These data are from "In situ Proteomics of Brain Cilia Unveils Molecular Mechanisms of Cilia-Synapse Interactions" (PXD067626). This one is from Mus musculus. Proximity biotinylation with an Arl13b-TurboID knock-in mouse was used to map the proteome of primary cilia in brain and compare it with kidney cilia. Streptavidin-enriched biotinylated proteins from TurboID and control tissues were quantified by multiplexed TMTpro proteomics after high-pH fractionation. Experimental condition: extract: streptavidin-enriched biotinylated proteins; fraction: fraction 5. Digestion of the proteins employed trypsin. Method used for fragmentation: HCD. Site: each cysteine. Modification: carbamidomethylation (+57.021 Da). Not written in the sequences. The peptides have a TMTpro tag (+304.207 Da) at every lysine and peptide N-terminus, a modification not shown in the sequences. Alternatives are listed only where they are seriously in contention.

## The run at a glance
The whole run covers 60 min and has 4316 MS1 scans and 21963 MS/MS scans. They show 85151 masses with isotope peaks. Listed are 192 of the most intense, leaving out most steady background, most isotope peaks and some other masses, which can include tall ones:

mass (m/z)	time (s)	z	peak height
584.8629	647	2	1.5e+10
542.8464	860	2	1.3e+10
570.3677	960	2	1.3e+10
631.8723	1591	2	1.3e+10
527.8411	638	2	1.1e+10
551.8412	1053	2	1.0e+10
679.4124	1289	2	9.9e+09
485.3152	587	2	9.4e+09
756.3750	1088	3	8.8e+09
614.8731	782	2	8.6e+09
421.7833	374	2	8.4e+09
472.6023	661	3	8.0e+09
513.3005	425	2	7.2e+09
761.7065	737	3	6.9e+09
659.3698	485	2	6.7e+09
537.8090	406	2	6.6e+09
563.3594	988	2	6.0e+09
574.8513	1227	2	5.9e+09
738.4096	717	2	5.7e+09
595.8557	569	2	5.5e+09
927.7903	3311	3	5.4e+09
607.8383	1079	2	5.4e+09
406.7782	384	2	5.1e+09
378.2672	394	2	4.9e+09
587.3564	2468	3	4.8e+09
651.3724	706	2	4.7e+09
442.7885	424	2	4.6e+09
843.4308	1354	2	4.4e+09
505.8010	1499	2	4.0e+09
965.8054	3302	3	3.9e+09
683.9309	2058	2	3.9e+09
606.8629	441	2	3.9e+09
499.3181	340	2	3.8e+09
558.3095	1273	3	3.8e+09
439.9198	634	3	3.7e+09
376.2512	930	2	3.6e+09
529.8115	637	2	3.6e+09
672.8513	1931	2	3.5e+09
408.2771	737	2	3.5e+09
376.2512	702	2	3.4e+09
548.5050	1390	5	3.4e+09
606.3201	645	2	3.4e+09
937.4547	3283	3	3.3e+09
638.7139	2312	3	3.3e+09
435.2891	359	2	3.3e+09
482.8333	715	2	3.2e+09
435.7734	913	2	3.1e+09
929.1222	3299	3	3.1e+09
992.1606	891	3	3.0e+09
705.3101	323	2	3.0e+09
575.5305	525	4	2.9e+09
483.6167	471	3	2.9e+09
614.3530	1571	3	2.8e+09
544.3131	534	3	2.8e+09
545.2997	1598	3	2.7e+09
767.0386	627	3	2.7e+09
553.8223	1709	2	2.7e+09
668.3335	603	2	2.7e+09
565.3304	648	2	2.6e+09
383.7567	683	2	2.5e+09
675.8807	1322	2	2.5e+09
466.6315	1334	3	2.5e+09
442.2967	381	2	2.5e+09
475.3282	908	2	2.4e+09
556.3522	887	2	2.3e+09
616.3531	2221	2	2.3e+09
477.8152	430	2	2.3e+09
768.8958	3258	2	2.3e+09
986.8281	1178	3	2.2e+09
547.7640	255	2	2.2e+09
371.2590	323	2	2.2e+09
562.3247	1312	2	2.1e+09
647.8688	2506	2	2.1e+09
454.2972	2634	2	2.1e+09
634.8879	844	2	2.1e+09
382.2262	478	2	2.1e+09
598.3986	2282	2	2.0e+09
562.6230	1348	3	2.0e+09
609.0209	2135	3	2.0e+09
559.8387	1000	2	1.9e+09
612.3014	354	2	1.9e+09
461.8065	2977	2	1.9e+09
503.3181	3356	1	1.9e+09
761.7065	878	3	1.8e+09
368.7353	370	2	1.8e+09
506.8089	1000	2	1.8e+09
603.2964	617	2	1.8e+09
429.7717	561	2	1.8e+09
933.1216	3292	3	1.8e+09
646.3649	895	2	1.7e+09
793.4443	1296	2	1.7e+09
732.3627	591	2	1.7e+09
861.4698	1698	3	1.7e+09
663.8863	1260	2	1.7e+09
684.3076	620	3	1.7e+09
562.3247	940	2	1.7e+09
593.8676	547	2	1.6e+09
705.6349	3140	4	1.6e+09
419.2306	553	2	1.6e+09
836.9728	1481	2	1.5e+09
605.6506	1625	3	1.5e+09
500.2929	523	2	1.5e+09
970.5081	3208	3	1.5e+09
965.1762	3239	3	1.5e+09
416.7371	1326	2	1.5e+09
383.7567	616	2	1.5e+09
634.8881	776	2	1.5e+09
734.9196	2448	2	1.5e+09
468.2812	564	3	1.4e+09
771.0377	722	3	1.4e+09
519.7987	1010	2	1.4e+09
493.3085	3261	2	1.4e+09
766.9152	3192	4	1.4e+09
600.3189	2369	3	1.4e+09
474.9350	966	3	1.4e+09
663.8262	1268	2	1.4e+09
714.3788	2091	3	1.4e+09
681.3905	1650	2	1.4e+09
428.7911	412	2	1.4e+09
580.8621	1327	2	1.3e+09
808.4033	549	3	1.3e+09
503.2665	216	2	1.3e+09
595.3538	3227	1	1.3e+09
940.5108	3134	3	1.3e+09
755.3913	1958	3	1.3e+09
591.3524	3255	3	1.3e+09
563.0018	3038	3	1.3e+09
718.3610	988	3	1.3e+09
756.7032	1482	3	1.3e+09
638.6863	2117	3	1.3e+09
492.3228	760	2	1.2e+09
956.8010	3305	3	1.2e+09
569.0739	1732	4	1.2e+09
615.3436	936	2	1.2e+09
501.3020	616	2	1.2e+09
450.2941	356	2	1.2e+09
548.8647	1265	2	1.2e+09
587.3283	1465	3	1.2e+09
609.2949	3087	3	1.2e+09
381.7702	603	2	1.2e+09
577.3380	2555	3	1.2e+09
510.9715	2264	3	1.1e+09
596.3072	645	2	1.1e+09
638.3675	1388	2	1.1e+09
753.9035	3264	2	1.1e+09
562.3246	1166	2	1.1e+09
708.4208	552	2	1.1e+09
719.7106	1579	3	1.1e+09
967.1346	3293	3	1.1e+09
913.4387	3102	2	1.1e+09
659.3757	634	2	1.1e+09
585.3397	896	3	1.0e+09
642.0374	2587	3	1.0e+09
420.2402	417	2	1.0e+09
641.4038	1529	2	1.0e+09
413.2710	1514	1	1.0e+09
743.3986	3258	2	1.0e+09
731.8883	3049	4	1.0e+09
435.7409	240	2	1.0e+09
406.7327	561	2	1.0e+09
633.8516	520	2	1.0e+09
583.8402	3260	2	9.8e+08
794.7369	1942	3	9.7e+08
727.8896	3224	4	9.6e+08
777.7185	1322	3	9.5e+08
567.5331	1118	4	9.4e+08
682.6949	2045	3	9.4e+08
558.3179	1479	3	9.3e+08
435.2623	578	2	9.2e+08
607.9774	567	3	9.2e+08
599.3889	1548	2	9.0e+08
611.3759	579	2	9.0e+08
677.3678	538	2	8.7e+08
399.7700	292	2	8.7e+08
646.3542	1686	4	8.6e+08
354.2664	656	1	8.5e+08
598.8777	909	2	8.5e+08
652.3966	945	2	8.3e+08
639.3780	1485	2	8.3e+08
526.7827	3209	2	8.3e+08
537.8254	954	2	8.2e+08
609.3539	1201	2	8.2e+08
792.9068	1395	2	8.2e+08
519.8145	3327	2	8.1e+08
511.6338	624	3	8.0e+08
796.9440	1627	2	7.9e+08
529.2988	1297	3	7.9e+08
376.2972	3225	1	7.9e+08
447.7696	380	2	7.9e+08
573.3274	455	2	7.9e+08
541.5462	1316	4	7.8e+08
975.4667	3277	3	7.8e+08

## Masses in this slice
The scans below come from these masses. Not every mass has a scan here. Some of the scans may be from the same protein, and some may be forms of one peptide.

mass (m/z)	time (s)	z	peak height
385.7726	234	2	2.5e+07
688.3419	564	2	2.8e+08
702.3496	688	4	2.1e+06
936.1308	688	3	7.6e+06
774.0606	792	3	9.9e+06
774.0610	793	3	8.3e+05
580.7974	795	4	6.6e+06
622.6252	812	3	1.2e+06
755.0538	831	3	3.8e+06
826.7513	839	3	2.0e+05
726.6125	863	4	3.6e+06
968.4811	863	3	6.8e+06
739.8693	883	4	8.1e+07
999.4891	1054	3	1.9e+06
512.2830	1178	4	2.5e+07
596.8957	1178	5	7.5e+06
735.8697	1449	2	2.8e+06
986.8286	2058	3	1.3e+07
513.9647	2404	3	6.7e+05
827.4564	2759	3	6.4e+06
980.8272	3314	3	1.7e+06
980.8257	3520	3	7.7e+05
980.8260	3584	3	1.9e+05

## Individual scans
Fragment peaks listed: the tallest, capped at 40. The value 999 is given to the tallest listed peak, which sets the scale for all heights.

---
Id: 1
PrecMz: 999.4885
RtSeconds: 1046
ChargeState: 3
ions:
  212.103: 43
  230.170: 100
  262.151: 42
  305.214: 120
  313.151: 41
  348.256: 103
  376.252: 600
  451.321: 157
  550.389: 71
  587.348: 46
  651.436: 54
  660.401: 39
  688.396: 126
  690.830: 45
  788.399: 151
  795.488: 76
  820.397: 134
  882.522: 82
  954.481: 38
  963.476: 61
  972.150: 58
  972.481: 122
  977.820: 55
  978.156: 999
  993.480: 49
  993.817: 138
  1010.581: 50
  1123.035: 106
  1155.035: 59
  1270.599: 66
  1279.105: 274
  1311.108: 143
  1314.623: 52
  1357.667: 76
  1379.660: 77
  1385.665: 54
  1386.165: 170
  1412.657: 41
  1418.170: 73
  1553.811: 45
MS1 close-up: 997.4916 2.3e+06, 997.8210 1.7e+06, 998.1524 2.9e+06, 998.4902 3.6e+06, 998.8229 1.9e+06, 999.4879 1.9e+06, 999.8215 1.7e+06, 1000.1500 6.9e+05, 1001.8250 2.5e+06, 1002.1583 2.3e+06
First choice: APNTPASGANGDGSM[Oxidation]SQTQSGSTVK, carrying a sodium ion in place of a proton (+21.982 Da) at an undetermined site
ID confidence: 35%
Protein: Protease 1 (P15636, Achromobacter lyticus), a common contaminant, if the peptide is right
Peak annotations:
| m/z | ion |
|---|---|
| 978.156 | precursor-CH4SO+++ |
| 376.252 | b1+ |
| 1279.105 | y24-CH4SO++ |
| 451.321 | y1+ |
| 1311.108 | y24++ |
| 993.817 | precursor-NH3+++ |
| 688.396 | b4+ |
| 305.214 | whole tag |
| 1123.035 | y21-CH4SO++ |
| 348.256 | a1+ |
| 882.522 | y6+ |
| 1379.660 | b12+ |
| 795.488 | y5+ |
| 550.389 | y2+ |
| 1155.035 | y21++ |
| 651.436 | y3+ |
| 1010.581 | y7+ |
| 993.480 | precursor-H2O+++ |
| 587.348 | b3+ |
| 1553.811 | y13-CH4SO+ |
| 313.151 | internal PNT |
| 660.401 | a4+ |

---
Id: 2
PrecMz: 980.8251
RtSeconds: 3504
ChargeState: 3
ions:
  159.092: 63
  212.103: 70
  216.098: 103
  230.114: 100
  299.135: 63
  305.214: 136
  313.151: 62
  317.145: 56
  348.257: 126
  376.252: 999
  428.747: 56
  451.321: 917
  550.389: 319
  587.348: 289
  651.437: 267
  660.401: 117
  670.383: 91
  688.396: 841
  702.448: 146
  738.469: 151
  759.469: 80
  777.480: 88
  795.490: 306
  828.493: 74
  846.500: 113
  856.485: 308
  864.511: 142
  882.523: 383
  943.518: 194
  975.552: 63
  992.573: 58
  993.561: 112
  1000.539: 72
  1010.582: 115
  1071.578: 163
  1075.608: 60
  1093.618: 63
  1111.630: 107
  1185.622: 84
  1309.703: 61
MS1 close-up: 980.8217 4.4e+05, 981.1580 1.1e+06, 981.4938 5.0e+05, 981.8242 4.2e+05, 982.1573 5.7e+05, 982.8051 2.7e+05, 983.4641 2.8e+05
First choice: APNTPASGANGDGSMSQT[Dehydrated]QSGSTVK
ID confidence: 30%
Next best: APNTPASGANGDGS[Dehydrated]MSQTQSGSTVK 20%; APNTPASGANGD[Dehydrated]GSMSQTQSGSTVK 15%; APNTPASGANGDGSMS[Dehydrated]QTQSGSTVK 15%
These differ only in where the modification sits.
Protein: Protease 1 (P15636, Achromobacter lyticus), a common contaminant, if the peptide is right
Peak annotations, taking the likeliest candidate:
| m/z | ion |
|---|---|
| 376.252 | b1+ |
| 451.321 | y1+ |
| 688.396 | b4+ |
| 882.523 | y6+ |
| 550.389 | y2+ |
| 856.485 | b6+ |
| 795.490 | y5+ |
| 587.348 | b3+ |
| 651.437 | y3+ |
| 943.518 | b7+ |
| 1071.578 | b9+ |
| 738.469 | y4+ |
| 864.511 | y6-H2O+ |
| 305.214 | whole tag |
| 348.257 | a1+ |
| 660.401 | a4+ |
| 1010.582 | y7+ |
| 993.561 | y7-NH3+ |
| 216.098 | internal NT |
| 670.383 | b4-H2O+ |
| 777.480 | y5-H2O+ |
| 1185.622 | b10+ |
| 828.493 | a6+ |
| 1000.539 | b8+ |
| 212.103 | internal PN |
| 1093.618 | y8+ |
| 299.135 | internal SQT[Dehydrated] |
| 313.151 | internal PNT |
| 1075.608 | y8-H2O+ |
| 992.573 | y7-H2O+ |

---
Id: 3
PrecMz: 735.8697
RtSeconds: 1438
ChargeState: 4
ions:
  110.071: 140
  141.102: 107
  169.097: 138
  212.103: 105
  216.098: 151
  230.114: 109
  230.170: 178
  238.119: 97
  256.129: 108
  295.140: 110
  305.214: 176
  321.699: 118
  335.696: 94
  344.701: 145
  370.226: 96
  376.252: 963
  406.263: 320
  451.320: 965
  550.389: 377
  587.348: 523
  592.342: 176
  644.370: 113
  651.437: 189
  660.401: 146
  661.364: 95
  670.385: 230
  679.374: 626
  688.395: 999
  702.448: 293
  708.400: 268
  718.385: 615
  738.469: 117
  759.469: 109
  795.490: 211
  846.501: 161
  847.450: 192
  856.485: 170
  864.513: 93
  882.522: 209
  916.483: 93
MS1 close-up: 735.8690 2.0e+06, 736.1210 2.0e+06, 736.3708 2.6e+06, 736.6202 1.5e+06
First choice: unidentified

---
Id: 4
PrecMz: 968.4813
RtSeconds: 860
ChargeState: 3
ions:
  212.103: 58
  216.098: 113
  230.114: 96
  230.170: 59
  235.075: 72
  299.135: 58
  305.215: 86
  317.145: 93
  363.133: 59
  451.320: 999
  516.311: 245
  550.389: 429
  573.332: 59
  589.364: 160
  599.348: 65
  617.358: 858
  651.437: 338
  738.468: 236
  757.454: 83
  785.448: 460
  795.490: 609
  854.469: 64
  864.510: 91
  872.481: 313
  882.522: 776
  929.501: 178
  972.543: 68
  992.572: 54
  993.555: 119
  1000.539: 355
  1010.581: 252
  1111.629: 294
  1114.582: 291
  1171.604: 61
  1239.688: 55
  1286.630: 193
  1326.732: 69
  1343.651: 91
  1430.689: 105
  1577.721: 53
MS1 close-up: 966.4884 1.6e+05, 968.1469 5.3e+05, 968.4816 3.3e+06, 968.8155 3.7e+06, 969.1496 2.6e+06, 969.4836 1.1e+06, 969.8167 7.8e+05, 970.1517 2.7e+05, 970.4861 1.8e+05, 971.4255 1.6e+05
First choice: PNTPASGANGDGSM[Oxidation]SQTQSGSTVK
ID confidence: 99%
Protein: Protease 1 (P15636, Achromobacter lyticus), a common contaminant
Peak annotations:
| m/z | ion |
|---|---|
| 451.320 | y1+ |
| 617.358 | b3+ |
| 882.522 | y6+ |
| 795.490 | y5+ |
| 785.448 | b5+ |
| 550.389 | y2+ |
| 1000.539 | b8+ |
| 651.437 | y3+ |
| 872.481 | b6+ |
| 1111.629 | y8+ |
| 1114.582 | b9+ |
| 1010.581 | y7+ |
| 516.311 | b2+ |
| 738.468 | y4+ |
| 1286.630 | b11+ |
| 929.501 | b7+ |
| 589.364 | a3+ |
| 993.555 | y7-NH3+ |
| 216.098 | internal NT |
| 1430.689 | b13+ |
| 230.114 | internal QT |
| 317.145 | internal SQT |
| 864.510 | y6-H2O+ |
| 1343.651 | b12+ |
| 305.215 | whole tag |
| 757.454 | a5+ |
| 235.075 | internal SM[Oxidation] |
| 972.543 | a8+ |
| 599.348 | b3-H2O+ |
| 854.469 | b6-H2O+ |
| 1171.604 | b10+ |
| 363.133 | internal M[Oxidation]SQ |
| 299.135 | internal SQT-H2O |
| 212.103 | internal QT-H2O |
| 1239.688 | y9+ |
| 992.572 | y7-H2O+ |
| 1577.721 | b14+ |

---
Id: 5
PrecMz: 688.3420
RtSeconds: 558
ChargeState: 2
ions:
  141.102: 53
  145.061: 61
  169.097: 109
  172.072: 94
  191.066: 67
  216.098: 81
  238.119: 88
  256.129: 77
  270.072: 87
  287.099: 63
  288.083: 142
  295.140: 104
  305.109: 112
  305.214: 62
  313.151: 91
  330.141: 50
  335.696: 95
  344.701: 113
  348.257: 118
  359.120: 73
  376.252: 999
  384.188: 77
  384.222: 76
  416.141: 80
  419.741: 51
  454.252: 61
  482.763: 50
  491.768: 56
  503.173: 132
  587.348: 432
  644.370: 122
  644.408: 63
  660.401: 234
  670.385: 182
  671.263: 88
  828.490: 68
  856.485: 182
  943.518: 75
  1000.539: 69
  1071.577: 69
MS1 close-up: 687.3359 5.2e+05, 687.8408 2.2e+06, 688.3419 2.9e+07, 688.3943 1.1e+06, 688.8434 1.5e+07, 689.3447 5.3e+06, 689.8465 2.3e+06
First choice: APNTPASGANGD
ID confidence: 99%
Protein: Protease 1 (P15636, Achromobacter lyticus), a common contaminant
Peak annotations:
| m/z | ion |
|---|---|
| 376.252 | b1+ |
| 587.348 | b3+ |
| 670.385 | b4-H2O+ |
| 856.485 | b6+ |
| 288.083 | y3-NH3+ |
| 503.173 | y6-NH3+ |
| 348.257 | a1+ |
| 305.109 | y3+ |
| 169.097 | internal PA |
| 295.140 | internal PNT-H2O |
| 172.072 | internal NG |
| 313.151 | internal PNT |
| 238.119 | internal PAS-H2O |
| 671.263 | y8-NH3+ |
| 216.098 | internal NT |
| 416.141 | y5-NH3+ |
| 256.129 | internal PAS |
| 384.188 | internal NTPA |
| 943.518 | b7+ |
| 359.120 | y4-NH3+ |
| 1000.539 | b8+ |
| 1071.577 | b9+ |
| 828.490 | a6+ |
| 191.066 | y2+ |
| 287.099 | y3-H2O+ |
| 305.214 | whole tag |
| 145.061 | internal SG |
| 141.102 | internal PA-CO |
| 330.141 | internal SGAN |

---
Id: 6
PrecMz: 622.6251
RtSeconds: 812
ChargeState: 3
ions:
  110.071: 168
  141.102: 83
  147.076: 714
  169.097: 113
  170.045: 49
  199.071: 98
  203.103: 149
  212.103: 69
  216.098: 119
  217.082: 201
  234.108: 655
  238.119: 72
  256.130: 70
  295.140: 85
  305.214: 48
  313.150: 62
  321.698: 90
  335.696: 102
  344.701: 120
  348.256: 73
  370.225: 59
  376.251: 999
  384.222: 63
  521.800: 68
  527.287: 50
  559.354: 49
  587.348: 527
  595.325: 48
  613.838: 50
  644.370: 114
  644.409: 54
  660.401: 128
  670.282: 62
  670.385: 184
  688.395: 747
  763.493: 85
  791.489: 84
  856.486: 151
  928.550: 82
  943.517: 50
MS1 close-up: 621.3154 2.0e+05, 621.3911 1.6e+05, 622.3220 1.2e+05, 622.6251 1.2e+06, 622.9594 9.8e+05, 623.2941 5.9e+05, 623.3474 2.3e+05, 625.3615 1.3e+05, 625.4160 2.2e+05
Relative to scan 5, this peptide measures about 490.18 Da heavier. Shared peaks include that scan's b1+, b3+, b6+ and b7+.
First choice: APNTPASGANGDGSMSQ
ID confidence: 90%
Protein: Protease 1 (P15636, Achromobacter lyticus), a common contaminant
Peak annotations:
| m/z | ion |
|---|---|
| 376.251 | b1+ |
| 688.395 | b4+ |
| 147.076 | y1+ |
| 234.108 | y2+ |
| 587.348 | b3+ |
| 217.082 | y2-NH3+ |
| 670.385 | b4-H2O+ |
| 856.486 | b6+ |
| 660.401 | a4+ |
| 216.098 | y2-H2O+ |
| 169.097 | internal PA |
| 295.140 | internal PNT-H2O |
| 141.102 | internal PA-CO |
| 348.256 | a1+ |
| 238.119 | internal PAS-H2O |
| 256.130 | internal PAS |
| 212.103 | internal PN |
| 313.150 | internal PNT |
| 943.517 | b7+ |
| 559.354 | a3+ |
| 305.214 | whole tag |

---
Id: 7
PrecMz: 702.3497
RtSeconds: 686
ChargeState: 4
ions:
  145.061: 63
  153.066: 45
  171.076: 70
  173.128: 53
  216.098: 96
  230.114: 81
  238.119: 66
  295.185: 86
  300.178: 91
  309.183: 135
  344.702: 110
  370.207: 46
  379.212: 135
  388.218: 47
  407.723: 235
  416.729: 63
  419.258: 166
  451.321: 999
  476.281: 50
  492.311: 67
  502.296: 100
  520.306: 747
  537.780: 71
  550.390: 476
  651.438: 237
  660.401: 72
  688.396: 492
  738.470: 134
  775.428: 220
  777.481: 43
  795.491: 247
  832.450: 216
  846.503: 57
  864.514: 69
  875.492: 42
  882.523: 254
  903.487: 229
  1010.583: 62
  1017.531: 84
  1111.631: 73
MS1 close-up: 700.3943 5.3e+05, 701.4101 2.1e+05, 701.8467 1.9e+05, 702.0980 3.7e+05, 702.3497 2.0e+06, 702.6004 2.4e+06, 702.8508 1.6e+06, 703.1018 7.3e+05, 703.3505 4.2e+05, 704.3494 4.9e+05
Relative to scan 4, this peptide measures about 97.05 Da lighter. The peaks in common include that scan's y1+, y2+, y3+, y4+, y5+, y6+, y7+ and y8+. Shifted by that mass: that scan's b2+ to 419.258 (b1+ here), b3+ to 520.306 (b2+ here), b5+ to 688.396 (b4+ here), b6+ to 775.428 (b5+ here), b7+ to 832.450 (b6+ here).
First choice: NTPASGANGDGSM[Oxidation]SQTQSGSTVK
ID confidence: 99%
Protein: Protease 1 (P15636, Achromobacter lyticus), a common contaminant
Peak annotations:
| m/z | ion |
|---|---|
| 451.321 | y1+ |
| 520.306 | b2+ |
| 688.396 | b4+ |
| 550.390 | y2+ |
| 882.523 | y6+ |
| 795.491 | y5+ |
| 651.438 | y3+ |
| 903.487 | b7+ |
| 775.428 | b5+ |
| 832.450 | b6+ |
| 419.258 | b1+ |
| 738.470 | y4+ |
| 502.296 | b2-H2O+ |
| 216.098 | internal SQ |
| 1017.531 | b8+ |
| 230.114 | internal QT |
| 1111.631 | y8+ |
| 660.401 | a4+ |
| 864.514 | y6-H2O+ |
| 492.311 | a2+ |
| 145.061 | internal SG |
| 1010.583 | y7+ |
| 777.481 | y5-H2O+ |
| 875.492 | a7+ |

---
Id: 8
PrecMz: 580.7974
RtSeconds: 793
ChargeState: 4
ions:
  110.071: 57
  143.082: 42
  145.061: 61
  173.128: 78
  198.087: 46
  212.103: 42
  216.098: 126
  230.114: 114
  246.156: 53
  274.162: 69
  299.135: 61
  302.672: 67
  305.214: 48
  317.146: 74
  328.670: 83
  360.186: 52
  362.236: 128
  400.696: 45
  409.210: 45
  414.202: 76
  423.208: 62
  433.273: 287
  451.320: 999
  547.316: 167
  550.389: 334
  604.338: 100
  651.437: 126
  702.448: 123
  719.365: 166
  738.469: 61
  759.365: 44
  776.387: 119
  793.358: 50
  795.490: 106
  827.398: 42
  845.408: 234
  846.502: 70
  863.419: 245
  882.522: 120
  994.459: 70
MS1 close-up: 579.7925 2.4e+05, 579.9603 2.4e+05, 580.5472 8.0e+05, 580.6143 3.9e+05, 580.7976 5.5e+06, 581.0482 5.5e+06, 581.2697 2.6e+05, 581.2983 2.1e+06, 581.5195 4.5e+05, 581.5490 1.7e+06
Compared with scan 7, the neutral mass is about 486.21 Da lighter. Recurring here: scan 7's y1+, y2+, y3+, y4+, y5+ and y6+.
First choice: GANGDGSMSQTQSGSTVK
ID confidence: 99%
Protein: Protease 1 (P15636, Achromobacter lyticus), a common contaminant
Peak annotations:
| m/z | ion |
|---|---|
| 451.320 | y1+ |
| 550.389 | y2+ |
| 433.273 | b2+ |
| 863.419 | b7+ |
| 845.408 | b7-H2O+ |
| 547.316 | b3+ |
| 719.365 | b5+ |
| 362.236 | b1+ |
| 651.437 | y3+ |
| 216.098 | internal SQ |
| 882.522 | y6+ |
| 776.387 | b6+ |
| 230.114 | internal QT |
| 795.490 | y5+ |
| 604.338 | b4+ |
| 317.146 | internal SQT |
| 994.459 | b8+ |
| 299.135 | internal SQT-H2O |
| 738.469 | y4+ |
| 145.061 | internal GS |
| 305.214 | whole tag |
| 198.087 | internal SQ-H2O |
| 759.365 | b6-NH3+ |
| 212.103 | internal QT-H2O |

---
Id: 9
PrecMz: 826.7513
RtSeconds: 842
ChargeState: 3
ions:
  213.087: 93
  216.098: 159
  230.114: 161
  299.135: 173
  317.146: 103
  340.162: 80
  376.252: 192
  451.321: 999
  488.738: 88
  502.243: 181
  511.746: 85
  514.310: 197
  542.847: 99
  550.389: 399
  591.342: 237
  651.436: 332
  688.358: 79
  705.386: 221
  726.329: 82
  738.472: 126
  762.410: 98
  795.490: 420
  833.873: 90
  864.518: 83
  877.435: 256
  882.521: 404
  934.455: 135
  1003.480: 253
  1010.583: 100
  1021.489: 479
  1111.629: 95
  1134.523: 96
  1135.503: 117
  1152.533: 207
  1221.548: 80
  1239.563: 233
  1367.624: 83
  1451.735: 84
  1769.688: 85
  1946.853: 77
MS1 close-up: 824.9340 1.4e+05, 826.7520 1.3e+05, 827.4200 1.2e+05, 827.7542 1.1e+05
Compared with scan 8, the neutral mass is about 158.07 Da heavier. The peaks in common include scan 8's y1+, y2+, y3+, y4+, y5+ and y6+. Shifted by that mass: that scan's b2+ to 591.342 (b4+ here), b3+ to 705.386 (b5+ here), b4+ to 762.410 (b6+ here), b5+ to 877.435 (b7+ here), b6+ to 934.455 (b8+ here).
First choice: ASGANGDGSMSQTQSGSTVK
ID confidence: 99%
Protein: Protease 1 (P15636, Achromobacter lyticus), a common contaminant
Peak annotations:
| m/z | ion |
|---|---|
| 451.321 | y1+ |
| 1021.489 | b9+ |
| 795.490 | y5+ |
| 882.521 | y6+ |
| 550.389 | y2+ |
| 651.436 | y3+ |
| 877.435 | b7+ |
| 1003.480 | b9-H2O+ |
| 591.342 | b4+ |
| 1239.563 | b11+ |
| 705.386 | b5+ |
| 1152.533 | b10+ |
| 376.252 | b1+ |
| 299.135 | internal SQT-H2O |
| 230.114 | internal QT |
| 216.098 | internal SQ |
| 934.455 | b8+ |
| 738.472 | y4+ |
| 1135.503 | b10-NH3+ |
| 317.146 | internal SQT |
| 1010.583 | y7+ |
| 762.410 | b6+ |
| 1134.523 | b10-H2O+ |
| 1111.629 | y8+ |
| 864.518 | y6-H2O+ |
| 1367.624 | b12+ |
| 1221.548 | b11-H2O+ |
| 688.358 | b5-NH3+ |

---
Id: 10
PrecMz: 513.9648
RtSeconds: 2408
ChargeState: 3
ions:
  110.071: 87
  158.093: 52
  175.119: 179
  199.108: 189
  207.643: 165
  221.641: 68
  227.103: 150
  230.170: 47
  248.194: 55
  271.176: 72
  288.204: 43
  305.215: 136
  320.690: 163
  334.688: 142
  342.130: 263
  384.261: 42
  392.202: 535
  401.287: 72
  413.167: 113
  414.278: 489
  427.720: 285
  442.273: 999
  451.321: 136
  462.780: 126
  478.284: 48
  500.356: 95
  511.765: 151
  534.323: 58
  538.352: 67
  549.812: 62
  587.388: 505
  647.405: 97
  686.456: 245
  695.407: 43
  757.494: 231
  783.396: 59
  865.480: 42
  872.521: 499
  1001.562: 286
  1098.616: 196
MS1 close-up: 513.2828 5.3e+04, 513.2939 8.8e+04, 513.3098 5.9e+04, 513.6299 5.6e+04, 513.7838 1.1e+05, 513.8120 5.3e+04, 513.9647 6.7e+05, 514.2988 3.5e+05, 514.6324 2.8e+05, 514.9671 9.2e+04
First choice: HPEDAVSVLLR
ID confidence: 75%
Peak annotations:
| m/z | ion |
|---|---|
| 442.273 | b1+ |
| 392.202 | b4++ |
| 587.388 | y5+ |
| 872.521 | y8+ |
| 414.278 | a1+ |
| 1001.562 | y9+ |
| 427.720 | b5++ |
| 342.130 | internal PED |
| 686.456 | y6+ |
| 757.494 | y7+ |
| 1098.616 | y10+ |
| 199.108 | internal PE-CO |
| 175.119 | y1+ |
| 511.765 | b7-H2O++ |
| 227.103 | internal PE |
| 334.688 | b3++ |
| 305.215 | whole tag |
| 413.167 | internal PEDA |
| 500.356 | y4+ |
| 110.071 | imm. H |
| 401.287 | y3+ |
| 271.176 | y2-NH3+ |
| 221.641 | b1++ |
| 549.812 | y10++ |
| 783.396 | b4+ |
| 158.093 | y1-NH3+ |
| 288.204 | y2+ |
| 384.261 | y3-NH3+ |

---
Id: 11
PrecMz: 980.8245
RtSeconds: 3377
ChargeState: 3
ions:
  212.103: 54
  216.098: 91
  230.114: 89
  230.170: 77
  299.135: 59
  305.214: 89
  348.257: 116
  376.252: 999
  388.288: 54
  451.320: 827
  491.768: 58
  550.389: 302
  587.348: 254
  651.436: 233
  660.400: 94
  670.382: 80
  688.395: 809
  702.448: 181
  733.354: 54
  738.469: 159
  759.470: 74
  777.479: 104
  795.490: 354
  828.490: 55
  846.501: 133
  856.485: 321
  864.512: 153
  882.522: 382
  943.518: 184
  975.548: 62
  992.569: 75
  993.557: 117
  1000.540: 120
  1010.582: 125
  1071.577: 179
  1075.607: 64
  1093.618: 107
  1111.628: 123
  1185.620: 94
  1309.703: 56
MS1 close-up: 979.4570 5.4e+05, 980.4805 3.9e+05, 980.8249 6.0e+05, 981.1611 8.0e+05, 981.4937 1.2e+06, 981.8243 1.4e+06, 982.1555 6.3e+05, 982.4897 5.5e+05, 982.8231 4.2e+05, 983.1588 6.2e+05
First choice: no reliable match

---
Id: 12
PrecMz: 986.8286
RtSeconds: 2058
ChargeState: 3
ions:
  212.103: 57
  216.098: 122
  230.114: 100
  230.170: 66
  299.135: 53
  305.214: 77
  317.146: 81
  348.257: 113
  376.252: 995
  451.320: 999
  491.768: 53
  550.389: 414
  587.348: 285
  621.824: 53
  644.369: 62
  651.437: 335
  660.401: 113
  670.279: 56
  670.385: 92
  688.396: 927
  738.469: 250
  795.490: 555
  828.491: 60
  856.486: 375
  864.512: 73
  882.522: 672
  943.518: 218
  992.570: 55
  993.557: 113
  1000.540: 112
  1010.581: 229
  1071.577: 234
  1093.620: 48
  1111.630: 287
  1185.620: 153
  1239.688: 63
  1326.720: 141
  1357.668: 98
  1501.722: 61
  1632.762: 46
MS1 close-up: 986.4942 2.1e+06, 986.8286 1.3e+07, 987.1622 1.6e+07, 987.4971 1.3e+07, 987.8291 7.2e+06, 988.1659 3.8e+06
Compared with scan 9, this peptide measures about 480.23 Da heavier. Recurring here: that scan's y1+, y2+, y3+, y4+, y5+, y6+, y7+ and y8+. Moved by the same mass: that scan's b4+ to 1071.577 (b9+ here), b5+ to 1185.620 (b10+ here), b7+ to 1357.668 (b12+ here), b9+ to 1501.722 (b14+ here), b10+ to 1632.762 (b15+ here).
First choice: APNTPASGANGDGSMSQTQSGSTVK
ID confidence: 99%
Protein: Protease 1 (P15636, Achromobacter lyticus), a common contaminant
Peak annotations:
| m/z | ion |
|---|---|
| 451.320 | y1+ |
| 376.252 | b1+ |
| 688.396 | b4+ |
| 882.522 | y6+ |
| 795.490 | y5+ |
| 550.389 | y2+ |
| 856.486 | b6+ |
| 651.437 | y3+ |
| 1111.630 | y8+ |
| 587.348 | b3+ |
| 738.469 | y4+ |
| 1071.577 | b9+ |
| 1010.581 | y7+ |
| 943.518 | b7+ |
| 1185.620 | b10+ |
| 1326.720 | y10+ |
| 216.098 | internal NT |
| 993.557 | y7-NH3+ |
| 348.257 | a1+ |
| 660.401 | a4+ |
| 1000.540 | b8+ |
| 230.114 | internal QT |
| 1357.668 | b12+ |
| 670.385 | b4-H2O+ |
| 317.146 | internal SQT |
| 305.214 | whole tag |
| 864.512 | y6-H2O+ |
| 1239.688 | y9+ |
| 1501.722 | b14+ |
| 828.491 | a6+ |
| 212.103 | internal PN |
| 992.570 | y7-H2O+ |
| 299.135 | internal SQT-H2O |
| 1093.620 | y8-H2O+ |
| 1632.762 | b15+ |

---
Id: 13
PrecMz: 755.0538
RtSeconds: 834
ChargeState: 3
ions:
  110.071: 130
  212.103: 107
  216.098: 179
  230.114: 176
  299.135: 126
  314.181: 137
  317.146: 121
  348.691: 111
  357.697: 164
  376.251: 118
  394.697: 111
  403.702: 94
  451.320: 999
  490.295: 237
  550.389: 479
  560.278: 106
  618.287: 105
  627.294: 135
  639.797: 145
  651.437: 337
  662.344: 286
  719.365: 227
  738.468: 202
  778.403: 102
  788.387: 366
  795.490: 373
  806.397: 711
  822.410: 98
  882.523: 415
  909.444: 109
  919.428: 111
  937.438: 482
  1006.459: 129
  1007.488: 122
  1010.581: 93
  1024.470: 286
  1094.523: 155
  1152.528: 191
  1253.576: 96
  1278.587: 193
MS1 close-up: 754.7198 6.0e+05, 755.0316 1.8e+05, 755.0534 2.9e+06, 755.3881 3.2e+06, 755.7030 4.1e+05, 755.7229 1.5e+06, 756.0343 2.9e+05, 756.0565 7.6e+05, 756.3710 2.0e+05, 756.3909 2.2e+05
Against scan 8, this peptide measures about 57.02 Da lighter. Shared peaks include scan 8's y1+, y2+, y3+, y4+, y5+ and y6+. Shifted by that mass: that scan's b2+ to 376.251 (b1+ here), b3+ to 490.295 (b2+ here), b5+ to 662.344 (b4+ here), b6+ to 719.365 (b5+ here), b7+ to 806.397 (b6+ here).
First choice: ANGDGSMSQTQSGSTVK
ID confidence: 99%
Protein: Protease 1 (P15636, Achromobacter lyticus), a common contaminant
Peak annotations:
| m/z | ion |
|---|---|
| 451.320 | y1+ |
| 806.397 | b6+ |
| 937.438 | b7+ |
| 550.389 | y2+ |
| 882.523 | y6+ |
| 795.490 | y5+ |
| 788.387 | b6-H2O+ |
| 651.437 | y3+ |
| 662.344 | b4+ |
| 1024.470 | b8+ |
| 490.295 | b2+ |
| 719.365 | b5+ |
| 738.468 | y4+ |
| 1152.528 | b9+ |
| 216.098 | internal SQ |
| 230.114 | internal QT |
| 1006.459 | b8-H2O+ |
| 299.135 | internal SQT-H2O |
| 317.146 | internal SQT |
| 376.251 | b1+ |
| 919.428 | b7-H2O+ |
| 909.444 | a7+ |
| 212.103 | internal QT-H2O |
| 778.403 | a6+ |
| 1253.576 | b10+ |
| 1010.581 | y7+ |

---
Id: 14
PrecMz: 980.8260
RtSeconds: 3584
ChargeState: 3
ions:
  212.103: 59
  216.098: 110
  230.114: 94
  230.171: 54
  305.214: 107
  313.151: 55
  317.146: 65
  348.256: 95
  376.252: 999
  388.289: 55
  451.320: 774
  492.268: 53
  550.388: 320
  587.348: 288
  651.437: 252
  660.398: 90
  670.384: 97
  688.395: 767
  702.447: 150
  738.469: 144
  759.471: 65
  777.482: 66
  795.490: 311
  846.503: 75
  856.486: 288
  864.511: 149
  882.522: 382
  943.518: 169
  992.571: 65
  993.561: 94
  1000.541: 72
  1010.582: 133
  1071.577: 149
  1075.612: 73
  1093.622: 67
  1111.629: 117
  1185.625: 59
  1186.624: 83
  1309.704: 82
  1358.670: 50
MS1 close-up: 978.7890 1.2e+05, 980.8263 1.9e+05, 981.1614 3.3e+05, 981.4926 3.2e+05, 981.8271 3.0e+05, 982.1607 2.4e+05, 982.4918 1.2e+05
First choice: unidentified

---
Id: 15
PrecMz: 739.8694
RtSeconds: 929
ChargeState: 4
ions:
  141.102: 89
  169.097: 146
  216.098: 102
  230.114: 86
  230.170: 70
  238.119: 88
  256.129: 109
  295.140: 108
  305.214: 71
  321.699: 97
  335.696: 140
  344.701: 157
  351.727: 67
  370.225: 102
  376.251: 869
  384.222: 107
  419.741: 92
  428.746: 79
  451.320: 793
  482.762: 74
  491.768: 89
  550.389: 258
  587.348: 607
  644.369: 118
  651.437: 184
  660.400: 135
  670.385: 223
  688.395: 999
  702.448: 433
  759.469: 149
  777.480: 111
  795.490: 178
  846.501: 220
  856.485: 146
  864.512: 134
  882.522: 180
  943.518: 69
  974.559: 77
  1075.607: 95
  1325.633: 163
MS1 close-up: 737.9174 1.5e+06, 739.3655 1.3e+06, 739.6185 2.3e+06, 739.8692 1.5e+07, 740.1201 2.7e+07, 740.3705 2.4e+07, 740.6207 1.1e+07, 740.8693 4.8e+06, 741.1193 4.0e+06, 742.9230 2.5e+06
First choice: not identified

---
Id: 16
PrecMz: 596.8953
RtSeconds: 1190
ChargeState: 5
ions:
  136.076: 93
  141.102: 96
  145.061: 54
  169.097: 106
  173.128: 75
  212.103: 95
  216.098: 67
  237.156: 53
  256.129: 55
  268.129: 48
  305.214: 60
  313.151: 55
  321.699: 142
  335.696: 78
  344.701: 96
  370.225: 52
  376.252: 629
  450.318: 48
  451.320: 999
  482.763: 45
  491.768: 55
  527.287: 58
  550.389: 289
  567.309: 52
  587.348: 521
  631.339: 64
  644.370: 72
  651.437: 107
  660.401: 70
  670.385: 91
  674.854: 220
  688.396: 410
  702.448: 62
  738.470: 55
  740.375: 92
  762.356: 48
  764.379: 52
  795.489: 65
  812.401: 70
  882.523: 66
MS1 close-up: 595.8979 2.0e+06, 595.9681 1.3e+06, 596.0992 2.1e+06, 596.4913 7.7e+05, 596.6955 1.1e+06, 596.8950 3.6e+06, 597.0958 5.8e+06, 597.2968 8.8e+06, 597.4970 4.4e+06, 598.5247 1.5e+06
First choice: none found

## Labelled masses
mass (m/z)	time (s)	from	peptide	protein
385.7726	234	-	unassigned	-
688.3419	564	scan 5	APNTPASGANGD	Protease 1 (P15636) of Achromobacter lyticus, a contaminant
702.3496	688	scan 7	NTPASGANGDGSM[Oxidation]SQTQSGSTVK	Protease 1 (P15636) of Achromobacter lyticus, a contaminant
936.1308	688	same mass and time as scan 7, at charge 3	NTPASGANGDGSM[Oxidation]SQTQSGSTVK	Protease 1 (P15636) of Achromobacter lyticus, a contaminant
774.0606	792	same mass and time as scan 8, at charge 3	GANGDGSMSQTQSGSTVK	Protease 1 (P15636) of Achromobacter lyticus, a contaminant
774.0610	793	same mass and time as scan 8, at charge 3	GANGDGSMSQTQSGSTVK	Protease 1 (P15636) of Achromobacter lyticus, a contaminant
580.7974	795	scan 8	GANGDGSMSQTQSGSTVK	Protease 1 (P15636) of Achromobacter lyticus, a contaminant
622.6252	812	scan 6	APNTPASGANGDGSMSQ	Protease 1 (P15636) of Achromobacter lyticus, a contaminant
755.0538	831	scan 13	ANGDGSMSQTQSGSTVK	Protease 1 (P15636) of Achromobacter lyticus, a contaminant
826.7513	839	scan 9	ASGANGDGSMSQTQSGSTVK	Protease 1 (P15636) of Achromobacter lyticus, a contaminant
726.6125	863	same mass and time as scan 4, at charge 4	PNTPASGANGDGSM[Oxidation]SQTQSGSTVK	Protease 1 (P15636) of Achromobacter lyticus, a contaminant
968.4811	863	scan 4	PNTPASGANGDGSM[Oxidation]SQTQSGSTVK	Protease 1 (P15636) of Achromobacter lyticus, a contaminant
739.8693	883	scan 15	unassigned	-
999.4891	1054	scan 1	APNTPASGANGDGSM[Oxidation]SQTQSGSTVK with a sodium ion in place of a proton (+21.982 Da) (unlocalised) (only a guess)	Protease 1 (P15636) of Achromobacter lyticus, a contaminant, if the peptide is right
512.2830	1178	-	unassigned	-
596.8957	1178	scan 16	unassigned	-
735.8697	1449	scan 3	unassigned	-
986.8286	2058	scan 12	APNTPASGANGDGSMSQTQSGSTVK	Protease 1 (P15636) of Achromobacter lyticus, a contaminant
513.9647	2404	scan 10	HPEDAVSVLLR (uncertain)	-
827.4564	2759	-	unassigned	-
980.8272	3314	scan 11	unassigned	-
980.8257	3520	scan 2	APNTPASGANGDGSMSQT[Dehydrated]QSGSTVK (only a guess)	Protease 1 (P15636) of Achromobacter lyticus, a contaminant, if the peptide is right
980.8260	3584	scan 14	unassigned	-

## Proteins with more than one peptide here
- Scans 4, 5, 6, 7, 8, 9, 12 and 13: 8 peptides of Protease 1 (P15636, Achromobacter lyticus), a common contaminant. These scans cover residues 287-311 of its 653 residues. Scans 1 and 2 may belong here too.